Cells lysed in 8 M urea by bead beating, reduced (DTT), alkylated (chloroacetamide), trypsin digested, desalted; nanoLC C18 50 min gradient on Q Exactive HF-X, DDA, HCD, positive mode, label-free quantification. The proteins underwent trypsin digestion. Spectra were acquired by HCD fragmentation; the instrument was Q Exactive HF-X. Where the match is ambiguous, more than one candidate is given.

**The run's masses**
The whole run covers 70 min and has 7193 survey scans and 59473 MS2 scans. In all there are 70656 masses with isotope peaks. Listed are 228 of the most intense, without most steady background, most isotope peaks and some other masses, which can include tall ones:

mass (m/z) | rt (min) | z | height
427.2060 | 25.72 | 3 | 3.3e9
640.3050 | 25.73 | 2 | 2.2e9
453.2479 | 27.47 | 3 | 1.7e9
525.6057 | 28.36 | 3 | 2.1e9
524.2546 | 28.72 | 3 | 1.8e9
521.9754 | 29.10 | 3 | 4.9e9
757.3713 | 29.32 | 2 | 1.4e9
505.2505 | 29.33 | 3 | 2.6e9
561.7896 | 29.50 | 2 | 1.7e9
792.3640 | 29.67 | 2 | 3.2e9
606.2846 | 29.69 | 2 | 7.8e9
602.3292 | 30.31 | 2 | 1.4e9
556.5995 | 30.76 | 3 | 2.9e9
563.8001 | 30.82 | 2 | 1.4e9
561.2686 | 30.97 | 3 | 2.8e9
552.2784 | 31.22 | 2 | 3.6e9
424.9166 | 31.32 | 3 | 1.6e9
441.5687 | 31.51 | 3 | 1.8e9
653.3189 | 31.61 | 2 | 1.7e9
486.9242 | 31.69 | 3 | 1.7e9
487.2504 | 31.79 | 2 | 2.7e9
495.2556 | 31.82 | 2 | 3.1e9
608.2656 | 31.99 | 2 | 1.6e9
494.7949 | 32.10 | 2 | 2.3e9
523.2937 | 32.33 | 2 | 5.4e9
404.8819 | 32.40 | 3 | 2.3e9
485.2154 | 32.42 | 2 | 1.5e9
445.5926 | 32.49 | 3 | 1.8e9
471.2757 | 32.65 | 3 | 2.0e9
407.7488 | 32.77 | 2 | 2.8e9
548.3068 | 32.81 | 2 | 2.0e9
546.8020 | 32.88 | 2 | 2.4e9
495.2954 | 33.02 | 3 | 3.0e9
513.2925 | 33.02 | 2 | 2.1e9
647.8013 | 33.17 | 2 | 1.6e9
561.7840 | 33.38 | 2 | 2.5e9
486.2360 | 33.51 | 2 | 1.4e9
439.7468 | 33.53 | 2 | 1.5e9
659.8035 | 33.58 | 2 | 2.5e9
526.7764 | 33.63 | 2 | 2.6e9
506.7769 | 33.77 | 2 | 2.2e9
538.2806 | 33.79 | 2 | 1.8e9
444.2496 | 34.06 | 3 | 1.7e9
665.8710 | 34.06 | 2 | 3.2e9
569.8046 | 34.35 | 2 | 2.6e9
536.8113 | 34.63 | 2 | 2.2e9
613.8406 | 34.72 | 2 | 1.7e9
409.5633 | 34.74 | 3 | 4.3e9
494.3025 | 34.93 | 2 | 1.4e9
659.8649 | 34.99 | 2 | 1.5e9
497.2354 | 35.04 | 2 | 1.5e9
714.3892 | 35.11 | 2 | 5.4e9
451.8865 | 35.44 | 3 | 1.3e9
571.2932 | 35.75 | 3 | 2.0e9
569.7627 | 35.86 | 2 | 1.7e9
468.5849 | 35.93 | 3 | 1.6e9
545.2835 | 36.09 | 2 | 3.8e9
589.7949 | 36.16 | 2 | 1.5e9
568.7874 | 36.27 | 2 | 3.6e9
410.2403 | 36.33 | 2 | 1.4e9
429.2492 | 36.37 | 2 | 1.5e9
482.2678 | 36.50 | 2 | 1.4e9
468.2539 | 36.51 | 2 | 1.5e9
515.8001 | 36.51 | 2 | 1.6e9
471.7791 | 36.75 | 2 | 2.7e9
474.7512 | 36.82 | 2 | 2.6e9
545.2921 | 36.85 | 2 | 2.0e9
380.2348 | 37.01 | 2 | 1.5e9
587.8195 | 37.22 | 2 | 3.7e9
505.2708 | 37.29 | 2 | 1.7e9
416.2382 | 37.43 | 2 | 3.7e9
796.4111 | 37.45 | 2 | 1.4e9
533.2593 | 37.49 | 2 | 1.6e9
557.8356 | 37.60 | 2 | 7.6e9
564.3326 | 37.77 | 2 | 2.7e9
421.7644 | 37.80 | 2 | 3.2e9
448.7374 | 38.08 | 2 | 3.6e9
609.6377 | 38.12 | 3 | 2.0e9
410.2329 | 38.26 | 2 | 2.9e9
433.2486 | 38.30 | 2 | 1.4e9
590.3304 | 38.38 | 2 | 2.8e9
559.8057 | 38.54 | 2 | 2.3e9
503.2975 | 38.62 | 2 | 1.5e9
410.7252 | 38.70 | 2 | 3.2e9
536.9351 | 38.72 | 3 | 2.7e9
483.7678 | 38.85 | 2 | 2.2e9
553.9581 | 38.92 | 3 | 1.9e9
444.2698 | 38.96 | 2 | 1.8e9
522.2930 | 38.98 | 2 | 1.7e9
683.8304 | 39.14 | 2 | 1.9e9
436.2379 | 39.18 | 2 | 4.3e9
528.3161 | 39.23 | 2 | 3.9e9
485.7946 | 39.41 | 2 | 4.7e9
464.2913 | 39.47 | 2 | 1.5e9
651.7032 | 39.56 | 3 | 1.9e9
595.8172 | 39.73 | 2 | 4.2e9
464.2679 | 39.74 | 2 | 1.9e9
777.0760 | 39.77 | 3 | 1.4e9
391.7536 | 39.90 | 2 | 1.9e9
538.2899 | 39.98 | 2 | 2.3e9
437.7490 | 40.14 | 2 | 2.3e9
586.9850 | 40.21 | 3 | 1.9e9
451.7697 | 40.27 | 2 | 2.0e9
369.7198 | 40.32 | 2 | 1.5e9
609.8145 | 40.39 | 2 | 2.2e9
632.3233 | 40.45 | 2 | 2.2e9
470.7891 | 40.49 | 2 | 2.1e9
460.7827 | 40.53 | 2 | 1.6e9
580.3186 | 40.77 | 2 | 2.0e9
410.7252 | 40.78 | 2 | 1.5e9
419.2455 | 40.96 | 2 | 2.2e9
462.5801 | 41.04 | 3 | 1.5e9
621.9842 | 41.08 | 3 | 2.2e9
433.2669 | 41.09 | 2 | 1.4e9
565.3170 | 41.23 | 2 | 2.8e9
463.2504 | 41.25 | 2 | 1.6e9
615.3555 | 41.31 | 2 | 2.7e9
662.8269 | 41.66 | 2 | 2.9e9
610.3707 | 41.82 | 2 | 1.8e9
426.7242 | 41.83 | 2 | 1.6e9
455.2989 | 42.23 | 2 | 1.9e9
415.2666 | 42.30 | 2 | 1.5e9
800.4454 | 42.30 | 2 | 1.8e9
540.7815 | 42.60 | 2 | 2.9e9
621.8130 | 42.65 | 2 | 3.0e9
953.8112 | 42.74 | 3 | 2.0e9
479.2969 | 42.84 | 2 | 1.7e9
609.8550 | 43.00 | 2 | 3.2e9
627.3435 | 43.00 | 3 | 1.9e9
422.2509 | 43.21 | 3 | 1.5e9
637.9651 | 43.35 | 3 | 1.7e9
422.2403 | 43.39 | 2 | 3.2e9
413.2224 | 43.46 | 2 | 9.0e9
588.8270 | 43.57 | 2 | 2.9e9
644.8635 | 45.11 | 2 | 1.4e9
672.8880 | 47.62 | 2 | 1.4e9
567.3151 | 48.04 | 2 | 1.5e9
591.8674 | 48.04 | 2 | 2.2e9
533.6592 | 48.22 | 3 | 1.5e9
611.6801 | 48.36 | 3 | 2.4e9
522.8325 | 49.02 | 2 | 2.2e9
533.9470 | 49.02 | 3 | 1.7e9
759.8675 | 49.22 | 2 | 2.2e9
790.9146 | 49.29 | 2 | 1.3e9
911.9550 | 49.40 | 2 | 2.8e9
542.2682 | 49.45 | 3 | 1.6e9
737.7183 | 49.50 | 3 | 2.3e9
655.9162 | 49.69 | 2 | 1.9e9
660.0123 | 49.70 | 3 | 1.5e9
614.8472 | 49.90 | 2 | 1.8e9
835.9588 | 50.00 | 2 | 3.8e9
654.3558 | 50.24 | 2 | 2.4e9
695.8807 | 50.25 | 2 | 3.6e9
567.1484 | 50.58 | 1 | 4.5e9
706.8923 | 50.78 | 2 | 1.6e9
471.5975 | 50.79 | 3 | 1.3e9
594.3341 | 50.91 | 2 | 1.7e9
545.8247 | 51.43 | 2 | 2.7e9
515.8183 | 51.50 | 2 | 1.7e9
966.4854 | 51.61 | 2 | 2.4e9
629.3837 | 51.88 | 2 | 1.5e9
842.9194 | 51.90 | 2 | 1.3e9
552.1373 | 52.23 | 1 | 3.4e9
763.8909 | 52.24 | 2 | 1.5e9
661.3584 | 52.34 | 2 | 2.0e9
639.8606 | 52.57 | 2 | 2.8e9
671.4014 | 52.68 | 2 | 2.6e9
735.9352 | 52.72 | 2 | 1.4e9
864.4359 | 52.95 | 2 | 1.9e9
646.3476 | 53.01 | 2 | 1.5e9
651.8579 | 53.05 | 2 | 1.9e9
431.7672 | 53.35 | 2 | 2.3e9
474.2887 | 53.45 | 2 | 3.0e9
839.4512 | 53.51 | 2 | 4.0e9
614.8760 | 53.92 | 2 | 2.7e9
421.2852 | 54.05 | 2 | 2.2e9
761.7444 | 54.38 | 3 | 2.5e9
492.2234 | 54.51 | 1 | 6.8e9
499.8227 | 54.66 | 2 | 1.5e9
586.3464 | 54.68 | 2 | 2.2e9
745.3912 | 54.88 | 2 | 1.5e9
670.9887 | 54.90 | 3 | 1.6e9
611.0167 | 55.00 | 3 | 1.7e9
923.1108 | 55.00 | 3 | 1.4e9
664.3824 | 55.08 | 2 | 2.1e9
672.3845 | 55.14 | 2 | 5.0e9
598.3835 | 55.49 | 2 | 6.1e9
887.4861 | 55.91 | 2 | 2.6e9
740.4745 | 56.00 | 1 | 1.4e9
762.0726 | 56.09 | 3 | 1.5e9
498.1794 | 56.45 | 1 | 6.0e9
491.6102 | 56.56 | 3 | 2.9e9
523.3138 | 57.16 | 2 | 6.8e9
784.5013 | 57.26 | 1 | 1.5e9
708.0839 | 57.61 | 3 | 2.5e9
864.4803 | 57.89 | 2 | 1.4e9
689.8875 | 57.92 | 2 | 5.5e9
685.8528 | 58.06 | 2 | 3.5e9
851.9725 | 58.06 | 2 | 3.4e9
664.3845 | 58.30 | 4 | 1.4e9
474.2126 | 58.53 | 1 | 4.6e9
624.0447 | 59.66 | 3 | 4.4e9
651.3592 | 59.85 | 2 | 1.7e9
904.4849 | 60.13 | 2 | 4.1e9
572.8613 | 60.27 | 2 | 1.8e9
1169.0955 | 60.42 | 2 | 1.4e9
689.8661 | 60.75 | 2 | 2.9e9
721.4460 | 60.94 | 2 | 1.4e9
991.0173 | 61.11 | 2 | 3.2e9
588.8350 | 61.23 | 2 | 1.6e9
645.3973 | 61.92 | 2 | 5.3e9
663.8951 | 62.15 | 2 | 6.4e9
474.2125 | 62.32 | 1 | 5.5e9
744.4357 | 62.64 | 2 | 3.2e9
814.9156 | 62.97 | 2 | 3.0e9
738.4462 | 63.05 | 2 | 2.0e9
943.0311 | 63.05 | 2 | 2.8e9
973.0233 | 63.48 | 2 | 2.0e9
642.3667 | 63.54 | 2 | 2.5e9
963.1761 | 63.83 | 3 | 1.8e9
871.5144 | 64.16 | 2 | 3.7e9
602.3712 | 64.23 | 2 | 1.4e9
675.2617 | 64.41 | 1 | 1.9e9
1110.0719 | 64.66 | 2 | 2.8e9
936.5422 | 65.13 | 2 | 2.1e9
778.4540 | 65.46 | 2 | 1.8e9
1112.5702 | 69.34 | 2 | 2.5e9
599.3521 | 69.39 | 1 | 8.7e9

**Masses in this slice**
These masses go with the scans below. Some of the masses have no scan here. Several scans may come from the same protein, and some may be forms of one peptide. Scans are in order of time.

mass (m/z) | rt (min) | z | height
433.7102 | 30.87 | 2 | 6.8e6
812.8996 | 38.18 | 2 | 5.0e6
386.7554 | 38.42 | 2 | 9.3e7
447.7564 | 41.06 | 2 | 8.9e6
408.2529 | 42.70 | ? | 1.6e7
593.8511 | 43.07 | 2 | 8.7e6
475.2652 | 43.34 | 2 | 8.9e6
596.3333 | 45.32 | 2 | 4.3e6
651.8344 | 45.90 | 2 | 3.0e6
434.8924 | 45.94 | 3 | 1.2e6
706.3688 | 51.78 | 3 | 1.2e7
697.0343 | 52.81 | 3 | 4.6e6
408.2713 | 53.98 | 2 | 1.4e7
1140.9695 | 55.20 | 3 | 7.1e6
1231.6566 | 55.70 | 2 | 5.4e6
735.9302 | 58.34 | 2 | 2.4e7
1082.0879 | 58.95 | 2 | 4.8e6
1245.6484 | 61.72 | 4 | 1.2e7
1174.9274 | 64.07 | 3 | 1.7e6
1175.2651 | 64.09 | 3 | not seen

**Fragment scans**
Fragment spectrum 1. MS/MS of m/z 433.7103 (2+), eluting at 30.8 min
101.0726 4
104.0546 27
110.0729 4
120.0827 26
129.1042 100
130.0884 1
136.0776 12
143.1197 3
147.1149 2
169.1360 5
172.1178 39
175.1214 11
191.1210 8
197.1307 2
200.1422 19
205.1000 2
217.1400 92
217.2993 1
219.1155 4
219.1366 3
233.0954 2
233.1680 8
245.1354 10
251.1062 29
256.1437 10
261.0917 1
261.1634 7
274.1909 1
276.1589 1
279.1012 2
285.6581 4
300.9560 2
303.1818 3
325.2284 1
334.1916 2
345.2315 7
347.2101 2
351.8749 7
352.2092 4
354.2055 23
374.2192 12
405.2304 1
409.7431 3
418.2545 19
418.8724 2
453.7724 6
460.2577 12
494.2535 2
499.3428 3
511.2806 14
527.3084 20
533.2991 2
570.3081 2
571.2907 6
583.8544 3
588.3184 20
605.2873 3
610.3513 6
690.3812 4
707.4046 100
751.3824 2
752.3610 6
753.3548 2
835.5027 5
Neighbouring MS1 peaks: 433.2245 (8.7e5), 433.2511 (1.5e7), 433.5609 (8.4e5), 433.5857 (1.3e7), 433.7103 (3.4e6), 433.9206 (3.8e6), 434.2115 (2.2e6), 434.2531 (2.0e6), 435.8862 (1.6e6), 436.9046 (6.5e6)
Marked peaks:
y1 +R: 175.12
y2 +V: 274.19
y5 +ESD: 605.29
y6 +F: 752.36
imm. F: 120.08
ID: NFESDVR
Probability: 40%
Protein: histidine kinase (walK, A0A5E9H107), if the peptide is right

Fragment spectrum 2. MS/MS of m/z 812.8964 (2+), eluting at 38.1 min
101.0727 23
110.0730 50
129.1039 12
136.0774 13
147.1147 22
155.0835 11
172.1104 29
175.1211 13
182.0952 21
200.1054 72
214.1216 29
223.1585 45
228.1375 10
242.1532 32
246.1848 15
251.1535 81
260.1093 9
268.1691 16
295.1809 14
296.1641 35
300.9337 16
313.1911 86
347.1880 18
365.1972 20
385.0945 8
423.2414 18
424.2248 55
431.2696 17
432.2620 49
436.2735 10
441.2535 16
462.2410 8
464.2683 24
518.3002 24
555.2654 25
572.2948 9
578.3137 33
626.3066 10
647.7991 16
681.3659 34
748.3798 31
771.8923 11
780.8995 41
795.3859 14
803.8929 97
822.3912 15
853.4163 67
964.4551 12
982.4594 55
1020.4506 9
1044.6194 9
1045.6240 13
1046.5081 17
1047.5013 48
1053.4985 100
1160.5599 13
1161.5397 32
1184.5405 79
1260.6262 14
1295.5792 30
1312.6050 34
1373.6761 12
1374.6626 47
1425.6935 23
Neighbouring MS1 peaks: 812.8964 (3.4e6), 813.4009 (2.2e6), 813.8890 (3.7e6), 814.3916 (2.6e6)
Marked peaks:
y1 +K: 147.11
y2 +V: 246.18
y4 +GQ: 431.27
y5 +S: 518.30
y6 +Y: 681.37
y8 +GD: 853.42
y9 +E: 982.46
y10 +A: 1053.50
y11 +M: 1184.54
y12 +Q: 1312.61
y13 +I: 1425.69
b2 +QA: 200.11
b3 +I: 313.19
b4 +Q: 441.25
b5 +M: 572.29
y1-H2O: 129.10
y9-H2O: 964.46
y12-NH3: 1295.58
y12-H2O^2: 647.80
b2-H2O: 182.10
b3-H2O: 295.18
b3-NH3: 296.16
b4-H2O: 423.24
b4-NH3: 424.22
b5-NH3: 555.27
b6-NH3: 626.31
a1: 101.07
a2: 172.11
precursor-H2O^2: 803.89
int(QV): 228.14
int(IQ): 242.15
int(QM): 260.11
imm. Y: 136.08
ID: QAIQMAEGDYSGQVK
Probability: 99%
Protein: histidine kinase (walK, A0A5E9H107)

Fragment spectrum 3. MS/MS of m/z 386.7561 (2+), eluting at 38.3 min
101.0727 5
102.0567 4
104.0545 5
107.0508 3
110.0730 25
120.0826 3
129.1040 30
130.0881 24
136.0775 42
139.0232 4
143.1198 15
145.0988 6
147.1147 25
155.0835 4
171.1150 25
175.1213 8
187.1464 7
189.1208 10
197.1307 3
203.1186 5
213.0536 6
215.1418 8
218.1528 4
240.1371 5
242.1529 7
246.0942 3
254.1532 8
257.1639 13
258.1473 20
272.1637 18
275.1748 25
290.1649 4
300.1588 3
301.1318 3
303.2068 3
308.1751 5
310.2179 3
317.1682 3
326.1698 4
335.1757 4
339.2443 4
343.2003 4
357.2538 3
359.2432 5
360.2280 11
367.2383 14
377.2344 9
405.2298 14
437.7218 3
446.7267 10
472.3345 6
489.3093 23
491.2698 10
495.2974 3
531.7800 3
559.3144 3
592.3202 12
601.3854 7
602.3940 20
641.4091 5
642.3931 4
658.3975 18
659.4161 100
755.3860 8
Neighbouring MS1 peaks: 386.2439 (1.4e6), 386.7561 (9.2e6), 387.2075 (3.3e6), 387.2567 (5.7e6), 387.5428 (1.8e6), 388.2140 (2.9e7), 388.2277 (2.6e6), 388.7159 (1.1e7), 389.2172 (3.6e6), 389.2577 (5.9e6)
Marked peaks:
y1 +K: 147.11
y2 +Q: 275.17
y4 +TI: 489.31
y5 +L: 602.39
y6 +G: 659.42
b2 +IG: 171.12
y1-H2O: 129.10
y1-NH3: 130.09
y2-H2O: 257.16
y2-NH3: 258.15
y6-H2O: 641.41
y6-NH3: 642.39
b4-H2O: 367.24
a2: 143.12
int(LT-CO): 187.15
int(LT-H2O): 197.13
int(LT): 215.14
int(IQ): 242.15
int(GLT-H2O): 254.15
int(GLT): 272.16
int(TIQ): 343.20
imm. Q: 101.07
ID: IGLTIQK
Probability: 85%

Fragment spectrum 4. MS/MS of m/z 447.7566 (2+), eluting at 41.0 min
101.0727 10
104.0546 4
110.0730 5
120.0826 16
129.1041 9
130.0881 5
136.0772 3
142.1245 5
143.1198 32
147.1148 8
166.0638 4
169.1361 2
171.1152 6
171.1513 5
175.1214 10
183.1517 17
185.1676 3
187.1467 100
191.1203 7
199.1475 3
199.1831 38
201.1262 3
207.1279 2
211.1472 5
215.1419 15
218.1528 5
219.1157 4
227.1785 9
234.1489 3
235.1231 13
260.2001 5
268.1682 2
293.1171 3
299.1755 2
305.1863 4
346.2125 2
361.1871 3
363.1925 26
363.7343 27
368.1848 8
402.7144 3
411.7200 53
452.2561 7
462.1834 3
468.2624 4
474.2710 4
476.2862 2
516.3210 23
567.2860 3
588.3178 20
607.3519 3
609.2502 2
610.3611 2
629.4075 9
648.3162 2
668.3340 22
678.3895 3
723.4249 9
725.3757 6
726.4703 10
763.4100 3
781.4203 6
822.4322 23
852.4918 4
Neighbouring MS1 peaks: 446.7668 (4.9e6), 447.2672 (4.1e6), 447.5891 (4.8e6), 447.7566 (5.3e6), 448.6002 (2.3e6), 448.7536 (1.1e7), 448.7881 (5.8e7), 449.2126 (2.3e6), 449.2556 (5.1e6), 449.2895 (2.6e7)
Marked peaks:
y1 +K: 147.11
y2 +A: 218.15
y3 +S: 305.19
y4 +F: 452.26
y5 +D: 567.29
y6 +T: 668.33
y7 +L: 781.42
b2 +LL: 227.18
y1-H2O: 129.10
y1-NH3: 130.09
y2-NH3: 201.13
y7-H2O: 763.41
a2: 199.18
imm. F: 120.08
ID: LLTDFSAK
Probability: 99%
Protein: histidine kinase (walK, A0A5E9H107)

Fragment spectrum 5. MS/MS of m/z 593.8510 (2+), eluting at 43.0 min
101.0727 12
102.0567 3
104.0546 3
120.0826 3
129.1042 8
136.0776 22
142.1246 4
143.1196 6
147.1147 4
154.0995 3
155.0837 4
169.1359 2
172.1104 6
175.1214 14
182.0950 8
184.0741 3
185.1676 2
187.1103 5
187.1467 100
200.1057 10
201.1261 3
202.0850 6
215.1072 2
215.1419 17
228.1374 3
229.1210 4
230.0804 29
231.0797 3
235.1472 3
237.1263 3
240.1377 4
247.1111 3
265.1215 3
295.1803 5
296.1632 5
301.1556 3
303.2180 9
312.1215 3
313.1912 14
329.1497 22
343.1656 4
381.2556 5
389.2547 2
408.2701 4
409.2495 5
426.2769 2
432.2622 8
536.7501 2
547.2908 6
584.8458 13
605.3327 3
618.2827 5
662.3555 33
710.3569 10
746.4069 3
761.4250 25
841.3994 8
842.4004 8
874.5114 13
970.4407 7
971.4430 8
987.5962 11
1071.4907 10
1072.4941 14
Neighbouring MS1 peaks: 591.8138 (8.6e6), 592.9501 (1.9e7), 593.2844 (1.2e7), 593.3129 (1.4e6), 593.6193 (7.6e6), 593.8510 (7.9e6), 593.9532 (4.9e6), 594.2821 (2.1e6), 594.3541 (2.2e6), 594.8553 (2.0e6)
Marked peaks:
y1 +R: 175.12
y3 +IT: 389.25
y5 +SE: 605.33
y6 +G: 662.36
y7 +V: 761.43
y8 +L: 874.51
y9 +L: 987.60
b2 +QA: 200.11
b3 +L: 313.19
b4 +L: 426.28
b2-H2O: 182.10
b3-H2O: 295.18
b3-NH3: 296.16
b4-H2O: 408.27
b4-NH3: 409.25
a1: 101.07
a2: 172.11
precursor-H2O^2: 584.85
imm. E: 102.06
ID: QALLVGSEITR
Probability: 99%
Protein: histidine kinase (walK, A0A5E9H107)
Further peaks fit a co-eluting peptide: TLNDVYTEMYDEKR [z=3] - b2 215.14, y2 303.22, y3 432.26, y4 547.29, y5 710.36, y6 841.40, y7 970.44, y8 1071.49

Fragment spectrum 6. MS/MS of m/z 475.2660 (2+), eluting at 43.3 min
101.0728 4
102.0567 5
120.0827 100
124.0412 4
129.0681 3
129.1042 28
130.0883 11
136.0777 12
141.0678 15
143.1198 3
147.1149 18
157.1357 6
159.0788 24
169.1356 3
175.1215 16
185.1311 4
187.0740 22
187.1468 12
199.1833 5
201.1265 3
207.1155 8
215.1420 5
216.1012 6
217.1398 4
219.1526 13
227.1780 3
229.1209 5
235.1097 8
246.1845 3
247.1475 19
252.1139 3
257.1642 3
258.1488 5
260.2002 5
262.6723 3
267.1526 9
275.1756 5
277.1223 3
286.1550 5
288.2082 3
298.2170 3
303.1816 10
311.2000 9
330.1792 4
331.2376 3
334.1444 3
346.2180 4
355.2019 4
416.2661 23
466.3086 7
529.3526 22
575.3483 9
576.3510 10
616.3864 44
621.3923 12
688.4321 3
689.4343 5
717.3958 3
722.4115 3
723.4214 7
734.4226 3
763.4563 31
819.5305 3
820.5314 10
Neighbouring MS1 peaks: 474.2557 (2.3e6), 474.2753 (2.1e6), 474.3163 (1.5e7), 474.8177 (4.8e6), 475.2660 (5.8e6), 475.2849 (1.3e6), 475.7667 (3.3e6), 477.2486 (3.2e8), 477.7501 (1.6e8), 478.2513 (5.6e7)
Marked peaks:
y1 +R: 175.12
y2 +Q: 303.18
y3 +I: 416.27
y4 +L: 529.35
y5 +S: 616.39
y6 +F: 763.46
b2 +GE: 187.07
b3 +F: 334.14
y2-NH3: 286.16
a2: 159.08
int(LI-CO): 199.18
int(SL): 201.13
int(FS-CO): 207.12
int(LI): 227.18
int(FS): 235.11
int(EF): 277.12
imm. Q: 101.07
imm. E: 102.06
imm. F: 120.08
ID: GEFSLIQR
Probability: 99%
Protein: histidine kinase (walK, A0A5E9H107)

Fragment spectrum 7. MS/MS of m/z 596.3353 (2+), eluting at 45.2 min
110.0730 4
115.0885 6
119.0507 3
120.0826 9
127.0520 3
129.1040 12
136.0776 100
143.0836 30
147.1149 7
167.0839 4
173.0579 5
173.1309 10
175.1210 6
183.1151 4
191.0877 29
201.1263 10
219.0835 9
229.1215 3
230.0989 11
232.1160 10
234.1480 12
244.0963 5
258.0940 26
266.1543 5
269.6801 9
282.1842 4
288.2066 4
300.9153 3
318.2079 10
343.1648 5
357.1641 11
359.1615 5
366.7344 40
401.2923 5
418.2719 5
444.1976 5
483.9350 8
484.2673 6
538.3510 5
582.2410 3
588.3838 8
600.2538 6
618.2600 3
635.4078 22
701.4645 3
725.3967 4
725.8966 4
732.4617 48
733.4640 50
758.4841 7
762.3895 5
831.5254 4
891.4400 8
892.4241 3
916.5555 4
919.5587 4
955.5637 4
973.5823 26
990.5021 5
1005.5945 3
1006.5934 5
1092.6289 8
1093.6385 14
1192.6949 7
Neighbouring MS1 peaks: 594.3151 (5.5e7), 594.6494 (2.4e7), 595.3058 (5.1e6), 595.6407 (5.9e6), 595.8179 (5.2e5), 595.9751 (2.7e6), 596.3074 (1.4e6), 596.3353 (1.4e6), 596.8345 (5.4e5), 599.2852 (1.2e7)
Marked peaks:
y1 +K: 147.11
y2 +S: 234.15
y4 +AI: 418.27
y6 +GL: 588.38
y7 +L: 701.46
y8 +G: 758.48
y10 +GT: 916.56
y11 +G: 973.58
b2 +SM: 219.08
y1-H2O: 129.10
y11-H2O: 955.56
b3-H2O: 258.09
a2: 191.09
ID: SMGGTGLGLAISK
Probability: 95%
Protein: histidine kinase (walK, A0A5E9H107)

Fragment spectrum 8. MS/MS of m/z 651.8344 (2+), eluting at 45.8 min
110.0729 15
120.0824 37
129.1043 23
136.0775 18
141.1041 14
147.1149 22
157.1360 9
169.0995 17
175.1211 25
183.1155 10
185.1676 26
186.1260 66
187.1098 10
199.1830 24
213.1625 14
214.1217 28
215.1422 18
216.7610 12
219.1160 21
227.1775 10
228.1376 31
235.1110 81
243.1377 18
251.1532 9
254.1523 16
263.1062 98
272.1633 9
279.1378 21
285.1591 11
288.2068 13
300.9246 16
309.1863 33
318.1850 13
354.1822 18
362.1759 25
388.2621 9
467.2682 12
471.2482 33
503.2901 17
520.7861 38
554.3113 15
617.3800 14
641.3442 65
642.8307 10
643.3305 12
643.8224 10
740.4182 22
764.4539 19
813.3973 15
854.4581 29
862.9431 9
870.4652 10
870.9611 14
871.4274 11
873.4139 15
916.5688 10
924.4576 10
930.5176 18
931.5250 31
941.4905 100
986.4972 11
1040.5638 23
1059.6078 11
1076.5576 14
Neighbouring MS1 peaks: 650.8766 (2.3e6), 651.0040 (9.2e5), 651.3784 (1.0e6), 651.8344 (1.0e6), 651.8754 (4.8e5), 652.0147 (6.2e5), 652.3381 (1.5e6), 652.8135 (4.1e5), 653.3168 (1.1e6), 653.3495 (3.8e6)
Marked peaks:
y1 +R: 175.12
y2 +L: 288.21
y4 +HE: 554.31
y5 +S: 641.34
y6 +V: 740.42
y7 +N: 854.46
y8 +S: 941.49
y8^2: 471.25
y9 +V: 1040.56
y9^2: 520.79
b2 +DF: 263.11
b3 +V: 362.18
y8-NH3: 924.46
a2: 235.11
precursor-H2O^2: 642.83
int(VS-H2O): 169.10
int(NV-CO): 186.13
int(VS): 187.11
int(NV): 214.12
int(EL-CO): 215.14
int(EL): 243.14
imm. H: 110.07
imm. F: 120.08
precursor-H2O^2+i: 643.33
ID: DFVSNVSHELR
Probability: 99%
Protein: histidine kinase (walK, A0A5E9H107)

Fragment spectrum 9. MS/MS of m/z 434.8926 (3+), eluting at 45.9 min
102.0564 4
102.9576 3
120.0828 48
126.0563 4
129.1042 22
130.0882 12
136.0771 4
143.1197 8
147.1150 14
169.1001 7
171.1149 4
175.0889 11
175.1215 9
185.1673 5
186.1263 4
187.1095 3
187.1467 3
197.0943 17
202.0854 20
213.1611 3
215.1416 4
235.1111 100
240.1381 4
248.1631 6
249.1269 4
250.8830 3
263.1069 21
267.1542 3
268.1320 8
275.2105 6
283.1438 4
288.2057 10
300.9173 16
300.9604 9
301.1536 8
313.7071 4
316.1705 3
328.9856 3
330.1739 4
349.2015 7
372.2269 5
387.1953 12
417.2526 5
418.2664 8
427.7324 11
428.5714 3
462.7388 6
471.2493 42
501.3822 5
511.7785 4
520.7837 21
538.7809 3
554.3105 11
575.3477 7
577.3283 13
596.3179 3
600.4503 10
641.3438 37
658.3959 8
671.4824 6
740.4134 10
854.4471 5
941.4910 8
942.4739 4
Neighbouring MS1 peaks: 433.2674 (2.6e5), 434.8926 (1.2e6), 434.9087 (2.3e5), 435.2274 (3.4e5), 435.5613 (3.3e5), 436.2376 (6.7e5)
The same neutral mass as scan 8, at another charge and at about the same time. Shared peaks include that scan's y1, y2, y4, y5, y6, y8, y8^2 and y9^2.
Marked peaks:
y1 +R: 175.12
y2 +L: 288.21
y3 +E: 417.25
y4 +H: 554.31
y5 +S: 641.34
y6 +V: 740.41
y7^2 +N: 427.73
y8 +S: 941.49
y8^2: 471.25
y9^2 +V: 520.78
b2 +DF: 263.11
y8-NH3^2: 462.74
y9-H2O^2: 511.78
a2: 235.11
int(VS-H2O): 169.10
int(VS): 187.11
int(SN): 202.09
int(VSN-H2O): 283.14
int(VSN): 301.15
imm. E: 102.06
imm. F: 120.08
ID: DFVSNVSHELR
Probability: 99%
Protein: histidine kinase (walK, A0A5E9H107)

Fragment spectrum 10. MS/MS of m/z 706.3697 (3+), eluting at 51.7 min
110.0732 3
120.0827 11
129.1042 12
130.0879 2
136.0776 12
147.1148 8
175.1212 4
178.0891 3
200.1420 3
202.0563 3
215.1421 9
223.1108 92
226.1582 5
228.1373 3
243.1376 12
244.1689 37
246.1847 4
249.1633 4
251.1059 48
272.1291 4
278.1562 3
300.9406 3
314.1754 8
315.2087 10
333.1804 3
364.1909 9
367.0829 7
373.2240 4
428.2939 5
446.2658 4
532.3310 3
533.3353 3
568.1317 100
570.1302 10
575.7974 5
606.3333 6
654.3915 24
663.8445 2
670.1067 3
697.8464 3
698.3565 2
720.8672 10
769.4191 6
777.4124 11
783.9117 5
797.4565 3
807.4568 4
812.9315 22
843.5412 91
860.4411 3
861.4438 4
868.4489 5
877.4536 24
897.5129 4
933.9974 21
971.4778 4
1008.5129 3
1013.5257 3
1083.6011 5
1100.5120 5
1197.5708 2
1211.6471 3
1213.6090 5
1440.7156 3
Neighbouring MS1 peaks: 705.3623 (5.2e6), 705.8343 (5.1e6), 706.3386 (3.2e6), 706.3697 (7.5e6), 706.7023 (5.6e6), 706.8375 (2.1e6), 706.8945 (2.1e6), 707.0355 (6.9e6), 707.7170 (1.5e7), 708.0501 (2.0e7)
Marked peaks:
y1 +K: 147.11
y2 +P: 244.17
y3 +A: 315.21
y4 +I: 428.29
y6 +PE: 654.39
y7 +D: 769.42
y8 +K: 897.51
y9 +W: 1083.60
y11 +GA: 1211.65
y11^2: 606.33
y12^2 +D: 663.84
y13^2 +N: 720.87
y14^2 +L: 777.41
y15^2 +A: 812.93
y16^2 +E: 877.45
y17^2 +L: 934.00
b2 +SY: 251.11
b3 +L: 364.19
y1-H2O: 129.10
y1-NH3: 130.09
y2-H2O: 226.16
y16-H2O^2: 868.45
a2: 223.11
int(LN-CO): 200.14
int(LE-CO): 215.14
int(LN): 228.14
int(LE): 243.14
int(LEA): 314.18
imm. Y: 136.08
ID: SYLEALNDGAWKDPEIAPK
Probability: 99%
Protein: histidine kinase (walK, A0A5E9H107)

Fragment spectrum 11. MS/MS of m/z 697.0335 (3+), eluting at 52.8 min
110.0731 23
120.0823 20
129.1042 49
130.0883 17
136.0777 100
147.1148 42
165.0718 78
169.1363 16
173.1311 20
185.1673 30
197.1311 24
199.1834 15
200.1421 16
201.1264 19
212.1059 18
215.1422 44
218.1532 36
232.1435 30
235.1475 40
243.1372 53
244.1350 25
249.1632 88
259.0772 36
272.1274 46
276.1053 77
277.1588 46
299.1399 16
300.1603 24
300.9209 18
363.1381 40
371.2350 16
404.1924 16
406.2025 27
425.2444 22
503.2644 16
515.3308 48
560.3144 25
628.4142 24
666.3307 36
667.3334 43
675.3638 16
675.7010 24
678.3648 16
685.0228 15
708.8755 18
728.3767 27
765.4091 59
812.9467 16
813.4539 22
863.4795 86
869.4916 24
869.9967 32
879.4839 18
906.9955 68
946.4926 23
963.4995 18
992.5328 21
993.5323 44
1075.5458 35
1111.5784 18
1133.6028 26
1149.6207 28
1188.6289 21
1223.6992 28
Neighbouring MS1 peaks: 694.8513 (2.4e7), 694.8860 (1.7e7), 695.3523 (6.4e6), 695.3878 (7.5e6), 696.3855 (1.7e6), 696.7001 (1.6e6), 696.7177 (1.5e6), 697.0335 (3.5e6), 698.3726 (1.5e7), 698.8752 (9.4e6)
Marked peaks:
y1 +K: 147.11
y5: 560.31
y8 +EEK: 946.49
y9 +E: 1075.55
y10 +L: 1188.63
y12^2 +DL: 708.88
y15^2 +PVL: 863.48
y16^2 +S: 907.00
b2 +M[Oxidation]Q: 276.11
b3 +S: 363.14
y1-H2O: 129.10
y1-NH3: 130.09
b2-CH4SO: 212.11
b2-NH3: 259.08
b3-CH4SO: 299.14
precursor-CH4SO^3: 675.36
int(PVLD): 425.24
precursor-CH4SO^3+i: 675.70
ID: M[Oxidation]QSPVLDLLEEEKGEQVK via the M+1 peak
Probability: 90%
Protein: Thioredoxin (trxA, A0A2R8A1R7)
Further peaks fit a co-eluting peptide: LEGVNLVYVGDGR [z=2] - y2 232.14, b2 243.14, b3 300.16, y4 404.19, y5 503.26, y6 666.33, y9 992.53

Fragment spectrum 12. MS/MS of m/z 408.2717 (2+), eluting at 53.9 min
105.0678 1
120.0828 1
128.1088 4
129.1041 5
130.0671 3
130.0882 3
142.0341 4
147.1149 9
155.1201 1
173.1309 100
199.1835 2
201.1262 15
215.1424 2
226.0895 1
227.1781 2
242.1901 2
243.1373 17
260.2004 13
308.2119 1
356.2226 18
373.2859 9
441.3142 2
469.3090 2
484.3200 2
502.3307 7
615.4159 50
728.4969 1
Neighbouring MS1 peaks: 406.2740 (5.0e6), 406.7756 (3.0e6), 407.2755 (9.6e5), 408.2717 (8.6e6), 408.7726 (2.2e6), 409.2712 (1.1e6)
Marked peaks:
y1 +K: 147.11
y2 +L: 260.20
y3 +I: 373.29
y4 +E: 502.33
y5 +L: 615.42
y5^2: 308.21
y6 +I: 728.50
b2 +SI: 201.13
y1-H2O: 129.10
y1-NH3: 130.09
y2-H2O: 242.19
y4-H2O: 484.32
a2: 173.13
int(IL-CO): 199.18
int(LE-CO): 215.14
int(IL): 227.18
int(LE): 243.14
int(ILE): 356.22
int(ILEI): 469.31
ID: SILEILK
Probability: 99%
Protein: histidine kinase (walK, A0A5E9H107)

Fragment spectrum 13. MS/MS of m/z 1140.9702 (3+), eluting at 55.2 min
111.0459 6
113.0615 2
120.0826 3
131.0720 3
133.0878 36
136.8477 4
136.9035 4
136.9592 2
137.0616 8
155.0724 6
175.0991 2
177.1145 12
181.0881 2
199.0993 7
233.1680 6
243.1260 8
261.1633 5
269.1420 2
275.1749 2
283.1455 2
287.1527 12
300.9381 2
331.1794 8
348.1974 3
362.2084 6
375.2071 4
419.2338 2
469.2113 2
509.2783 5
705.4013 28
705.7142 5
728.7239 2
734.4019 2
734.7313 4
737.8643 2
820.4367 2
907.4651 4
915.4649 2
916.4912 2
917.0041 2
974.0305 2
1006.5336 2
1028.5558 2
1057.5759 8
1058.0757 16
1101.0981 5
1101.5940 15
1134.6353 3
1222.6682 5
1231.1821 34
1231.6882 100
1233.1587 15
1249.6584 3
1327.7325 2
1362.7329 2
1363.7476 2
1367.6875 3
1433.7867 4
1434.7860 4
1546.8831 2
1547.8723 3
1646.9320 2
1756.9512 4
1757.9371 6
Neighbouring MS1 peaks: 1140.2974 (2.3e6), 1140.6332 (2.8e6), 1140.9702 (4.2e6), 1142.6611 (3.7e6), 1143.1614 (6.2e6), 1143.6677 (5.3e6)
Marked peaks: none made
ID: no peptide assigned

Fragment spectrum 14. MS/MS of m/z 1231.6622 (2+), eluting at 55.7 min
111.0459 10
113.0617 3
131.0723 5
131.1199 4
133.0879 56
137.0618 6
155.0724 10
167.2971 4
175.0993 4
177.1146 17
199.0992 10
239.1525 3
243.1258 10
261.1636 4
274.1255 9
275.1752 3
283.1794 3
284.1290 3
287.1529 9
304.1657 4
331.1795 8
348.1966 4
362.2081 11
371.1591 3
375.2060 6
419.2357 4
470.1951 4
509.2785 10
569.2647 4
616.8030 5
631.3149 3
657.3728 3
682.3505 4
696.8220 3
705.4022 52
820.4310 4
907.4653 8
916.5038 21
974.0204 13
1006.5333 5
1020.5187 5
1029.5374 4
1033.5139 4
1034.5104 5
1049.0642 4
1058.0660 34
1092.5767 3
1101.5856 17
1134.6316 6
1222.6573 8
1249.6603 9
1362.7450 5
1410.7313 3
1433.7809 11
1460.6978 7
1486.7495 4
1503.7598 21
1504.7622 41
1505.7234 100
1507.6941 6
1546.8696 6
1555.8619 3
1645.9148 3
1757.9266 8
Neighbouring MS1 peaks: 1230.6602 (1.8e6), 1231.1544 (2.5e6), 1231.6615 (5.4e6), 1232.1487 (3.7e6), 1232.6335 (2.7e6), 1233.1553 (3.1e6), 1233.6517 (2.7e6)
Marked peaks: none made
ID: unidentified

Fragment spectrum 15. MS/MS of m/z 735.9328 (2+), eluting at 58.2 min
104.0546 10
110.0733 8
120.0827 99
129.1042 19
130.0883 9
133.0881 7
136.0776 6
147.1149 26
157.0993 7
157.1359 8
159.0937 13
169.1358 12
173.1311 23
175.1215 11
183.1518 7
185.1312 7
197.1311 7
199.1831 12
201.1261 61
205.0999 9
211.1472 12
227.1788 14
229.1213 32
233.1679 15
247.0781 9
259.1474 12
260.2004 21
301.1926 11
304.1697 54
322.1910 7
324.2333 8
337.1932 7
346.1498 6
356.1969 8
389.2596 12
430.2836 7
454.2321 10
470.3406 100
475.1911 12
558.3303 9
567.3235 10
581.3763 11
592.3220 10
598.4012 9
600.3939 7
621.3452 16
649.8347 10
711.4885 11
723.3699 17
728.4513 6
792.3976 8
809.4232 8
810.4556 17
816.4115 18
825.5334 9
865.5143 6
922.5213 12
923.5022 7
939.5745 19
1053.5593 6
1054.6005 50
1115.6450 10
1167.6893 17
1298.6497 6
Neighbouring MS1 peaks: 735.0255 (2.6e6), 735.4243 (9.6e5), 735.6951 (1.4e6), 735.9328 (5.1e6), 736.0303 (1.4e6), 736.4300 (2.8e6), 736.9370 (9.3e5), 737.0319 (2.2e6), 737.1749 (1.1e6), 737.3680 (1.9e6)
Marked peaks:
y1 +K: 147.11
y2 +L: 260.20
y4 +PL: 470.34
y5 +Q: 598.40
y6 +L: 711.49
y7 +N: 825.53
y8 +N: 939.57
y9 +D: 1054.60
y10 +L: 1167.69
b2 +VG: 157.10
b3 +F: 304.17
y1-NH3: 130.09
y5-NH3: 581.38
a2: 129.10
int(PL-CO): 183.15
int(LL-CO): 199.18
int(LD-CO): 201.13
int(GF): 205.10
int(PL): 211.15
int(LL): 227.18
int(LD): 229.12
int(PLL): 324.23
int(NLQ): 356.20
imm. F: 120.08
ID: VGFLDNNLQPLLK
Probability: 99%
Protein: histidine kinase (walK, A0A5E9H107)

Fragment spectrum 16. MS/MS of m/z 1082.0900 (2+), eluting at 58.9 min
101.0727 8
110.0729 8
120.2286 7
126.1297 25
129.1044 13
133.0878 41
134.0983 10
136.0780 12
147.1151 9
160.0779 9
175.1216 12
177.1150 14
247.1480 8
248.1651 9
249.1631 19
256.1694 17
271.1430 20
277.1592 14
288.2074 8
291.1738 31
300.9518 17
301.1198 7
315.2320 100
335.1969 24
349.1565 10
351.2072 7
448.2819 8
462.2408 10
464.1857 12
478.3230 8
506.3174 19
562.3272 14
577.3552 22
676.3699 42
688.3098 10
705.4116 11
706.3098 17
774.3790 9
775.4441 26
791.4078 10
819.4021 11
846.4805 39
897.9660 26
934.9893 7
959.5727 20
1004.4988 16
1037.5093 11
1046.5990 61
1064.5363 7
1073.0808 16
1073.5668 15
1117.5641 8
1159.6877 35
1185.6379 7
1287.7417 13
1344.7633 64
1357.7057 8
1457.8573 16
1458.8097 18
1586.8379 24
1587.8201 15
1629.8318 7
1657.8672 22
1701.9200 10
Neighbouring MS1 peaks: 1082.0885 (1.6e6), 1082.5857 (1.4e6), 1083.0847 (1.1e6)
Marked peaks:
y1 +K: 147.12
y2 +T: 248.17
y3 +S: 335.20
y4 +L: 448.28
y5 +N: 562.33
y6 +N: 676.37
y7 +V: 775.44
y8 +A: 846.48
y9 +L: 959.57
y10 +S: 1046.60
y11 +L: 1159.69
y12 +Q: 1287.74
y13 +G: 1344.76
y14 +L: 1457.86
y16 +DE: 1701.92
b2 +IY: 277.16
b4 +GQ: 462.24
b6 +DE: 706.31
b7 +L: 819.40
b9 +GQ: 1004.50
b10 +L: 1117.56
y1-H2O: 129.10
y18-H2O^2: 934.99
b6-H2O: 688.31
a2: 249.16
a7: 791.41
precursor-H2O^2: 1073.08
precursor-NH3^2: 1073.57
int(GQD): 301.12
int(YGQ): 349.16
int(YGQD): 464.19
imm. Q: 101.07
imm. Y: 136.08
ID: IYGQDELGQLSLAVNNLSTK
Probability: 90%
Protein: histidine kinase (walK, A0A5E9H107)

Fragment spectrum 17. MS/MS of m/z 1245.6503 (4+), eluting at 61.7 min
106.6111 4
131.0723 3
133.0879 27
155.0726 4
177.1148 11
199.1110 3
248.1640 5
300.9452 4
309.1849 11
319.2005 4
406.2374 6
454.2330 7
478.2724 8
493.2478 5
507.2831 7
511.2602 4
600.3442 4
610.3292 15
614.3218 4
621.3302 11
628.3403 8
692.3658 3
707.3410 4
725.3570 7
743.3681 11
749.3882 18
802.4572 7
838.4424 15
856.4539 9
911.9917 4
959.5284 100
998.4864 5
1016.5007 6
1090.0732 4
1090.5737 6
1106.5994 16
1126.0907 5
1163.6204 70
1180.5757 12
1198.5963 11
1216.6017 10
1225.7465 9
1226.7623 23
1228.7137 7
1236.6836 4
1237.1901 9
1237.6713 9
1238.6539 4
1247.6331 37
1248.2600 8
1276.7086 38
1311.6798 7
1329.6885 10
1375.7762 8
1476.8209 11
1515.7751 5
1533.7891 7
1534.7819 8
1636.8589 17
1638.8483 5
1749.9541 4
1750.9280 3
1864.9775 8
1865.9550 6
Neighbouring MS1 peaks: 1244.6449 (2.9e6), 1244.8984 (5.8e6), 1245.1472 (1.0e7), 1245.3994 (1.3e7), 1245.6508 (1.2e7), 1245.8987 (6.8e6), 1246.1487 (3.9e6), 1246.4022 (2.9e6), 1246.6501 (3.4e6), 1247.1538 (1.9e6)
Marked peaks: none made
ID: unassigned

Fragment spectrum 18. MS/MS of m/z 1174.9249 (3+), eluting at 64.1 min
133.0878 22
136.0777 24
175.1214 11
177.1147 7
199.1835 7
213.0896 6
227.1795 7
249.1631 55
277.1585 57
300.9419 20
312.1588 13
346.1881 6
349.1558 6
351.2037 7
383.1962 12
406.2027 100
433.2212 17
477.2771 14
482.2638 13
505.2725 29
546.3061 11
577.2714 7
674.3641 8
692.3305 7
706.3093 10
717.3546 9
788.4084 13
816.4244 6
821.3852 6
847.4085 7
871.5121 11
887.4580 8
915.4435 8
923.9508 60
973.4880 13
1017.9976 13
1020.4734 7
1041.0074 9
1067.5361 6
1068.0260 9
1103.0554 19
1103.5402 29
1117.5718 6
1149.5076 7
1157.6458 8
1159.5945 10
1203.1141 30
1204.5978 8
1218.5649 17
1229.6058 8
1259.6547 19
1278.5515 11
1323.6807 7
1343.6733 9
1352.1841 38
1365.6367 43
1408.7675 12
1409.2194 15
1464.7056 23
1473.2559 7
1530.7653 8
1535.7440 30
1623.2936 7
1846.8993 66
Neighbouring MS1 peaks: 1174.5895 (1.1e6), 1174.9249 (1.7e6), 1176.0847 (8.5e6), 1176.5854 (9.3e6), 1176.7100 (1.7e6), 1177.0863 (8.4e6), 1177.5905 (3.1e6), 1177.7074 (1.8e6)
Marked peaks:
y1 +R: 175.12
y6: 692.33
y7 +E: 821.39
y9 +AQ: 1020.47
y10 +E: 1149.51
y11 +E: 1278.55
y15^2: 847.41
y18^2 +NNL: 1018.00
y19^2 +V: 1067.54
y20^2 +A: 1103.06
y21^2 +L: 1159.59
y22^2 +S: 1203.11
y23^2 +L: 1259.65
y24^2 +Q: 1323.68
y25^2 +G: 1352.18
y27^2 +EL: 1473.26
y28^2 +D: 1530.77
y30^2 +GQ: 1623.29
b2 +IY: 277.16
b5 +GQD: 577.27
b6 +E: 706.31
b10: 1117.57
b11 +S: 1204.60
y25-NH3^2: 1343.67
a2: 249.16
int(YGQ): 349.16
imm. Y: 136.08
ID: IYGQDELGQLSLAVNNLSTKVEEAQESTEAER via the M+1 peak
Probability: 99%
Protein: histidine kinase (walK, A0A5E9H107)

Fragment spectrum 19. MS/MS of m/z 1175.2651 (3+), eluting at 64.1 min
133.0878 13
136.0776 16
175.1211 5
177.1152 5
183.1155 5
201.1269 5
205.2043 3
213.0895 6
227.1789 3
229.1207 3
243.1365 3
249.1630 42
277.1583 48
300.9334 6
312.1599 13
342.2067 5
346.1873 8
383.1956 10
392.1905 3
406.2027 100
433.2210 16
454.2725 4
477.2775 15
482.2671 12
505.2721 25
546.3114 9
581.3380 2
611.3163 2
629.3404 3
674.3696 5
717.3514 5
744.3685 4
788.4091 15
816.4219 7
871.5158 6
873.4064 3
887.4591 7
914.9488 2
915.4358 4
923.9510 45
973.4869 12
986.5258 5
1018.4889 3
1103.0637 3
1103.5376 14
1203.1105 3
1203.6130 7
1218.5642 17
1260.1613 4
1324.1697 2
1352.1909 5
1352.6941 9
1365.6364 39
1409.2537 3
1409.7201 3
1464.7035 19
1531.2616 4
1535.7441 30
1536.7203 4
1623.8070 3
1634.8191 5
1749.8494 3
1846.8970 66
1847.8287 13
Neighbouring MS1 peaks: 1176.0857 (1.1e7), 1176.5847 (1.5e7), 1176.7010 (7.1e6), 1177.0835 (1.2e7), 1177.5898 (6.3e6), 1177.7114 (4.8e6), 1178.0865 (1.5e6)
Marked peaks: none made
ID: no reliable match

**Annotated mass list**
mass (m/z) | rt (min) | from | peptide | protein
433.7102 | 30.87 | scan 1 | NFESDVR (only a guess) | walK, if the peptide is right
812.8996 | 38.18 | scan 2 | QAIQMAEGDYSGQVK | walK
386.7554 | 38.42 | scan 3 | IGLTIQK | -
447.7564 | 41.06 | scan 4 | LLTDFSAK | walK
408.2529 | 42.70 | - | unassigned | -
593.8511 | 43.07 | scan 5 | QALLVGSEITR | walK
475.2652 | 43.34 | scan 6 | GEFSLIQR | walK
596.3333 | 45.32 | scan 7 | SMGGTGLGLAISK | walK
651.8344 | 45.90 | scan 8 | DFVSNVSHELR | walK
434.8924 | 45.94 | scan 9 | DFVSNVSHELR | walK
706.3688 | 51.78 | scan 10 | SYLEALNDGAWKDPEIAPK | walK
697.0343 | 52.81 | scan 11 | M[Oxidation]QSPVLDLLEEEKGEQVK via the M+1 peak | trxA
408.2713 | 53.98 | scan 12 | SILEILK | walK
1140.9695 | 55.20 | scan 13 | unassigned | -
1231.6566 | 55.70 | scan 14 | unassigned | -
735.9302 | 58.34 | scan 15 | VGFLDNNLQPLLK | walK
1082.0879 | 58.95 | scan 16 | IYGQDELGQLSLAVNNLSTK | walK
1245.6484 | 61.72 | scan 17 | unassigned | -
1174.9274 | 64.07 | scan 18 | IYGQDELGQLSLAVNNLSTKVEEAQESTEAER via the M+1 peak | walK
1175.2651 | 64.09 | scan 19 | unassigned | -

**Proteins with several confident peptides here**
- Scans 2, 4, 5, 6, 7, 8, 9, 10, 12, 15, 16 and 18: 11 peptides of histidine kinase (walK, A0A5E9H107). These scans cover residues 54-66, 80-87, 123-133, 214-260, 305-311, 343-350, 377-387, 395-413 and 562-574 of its 611 residues. Scan 1 may belong here too.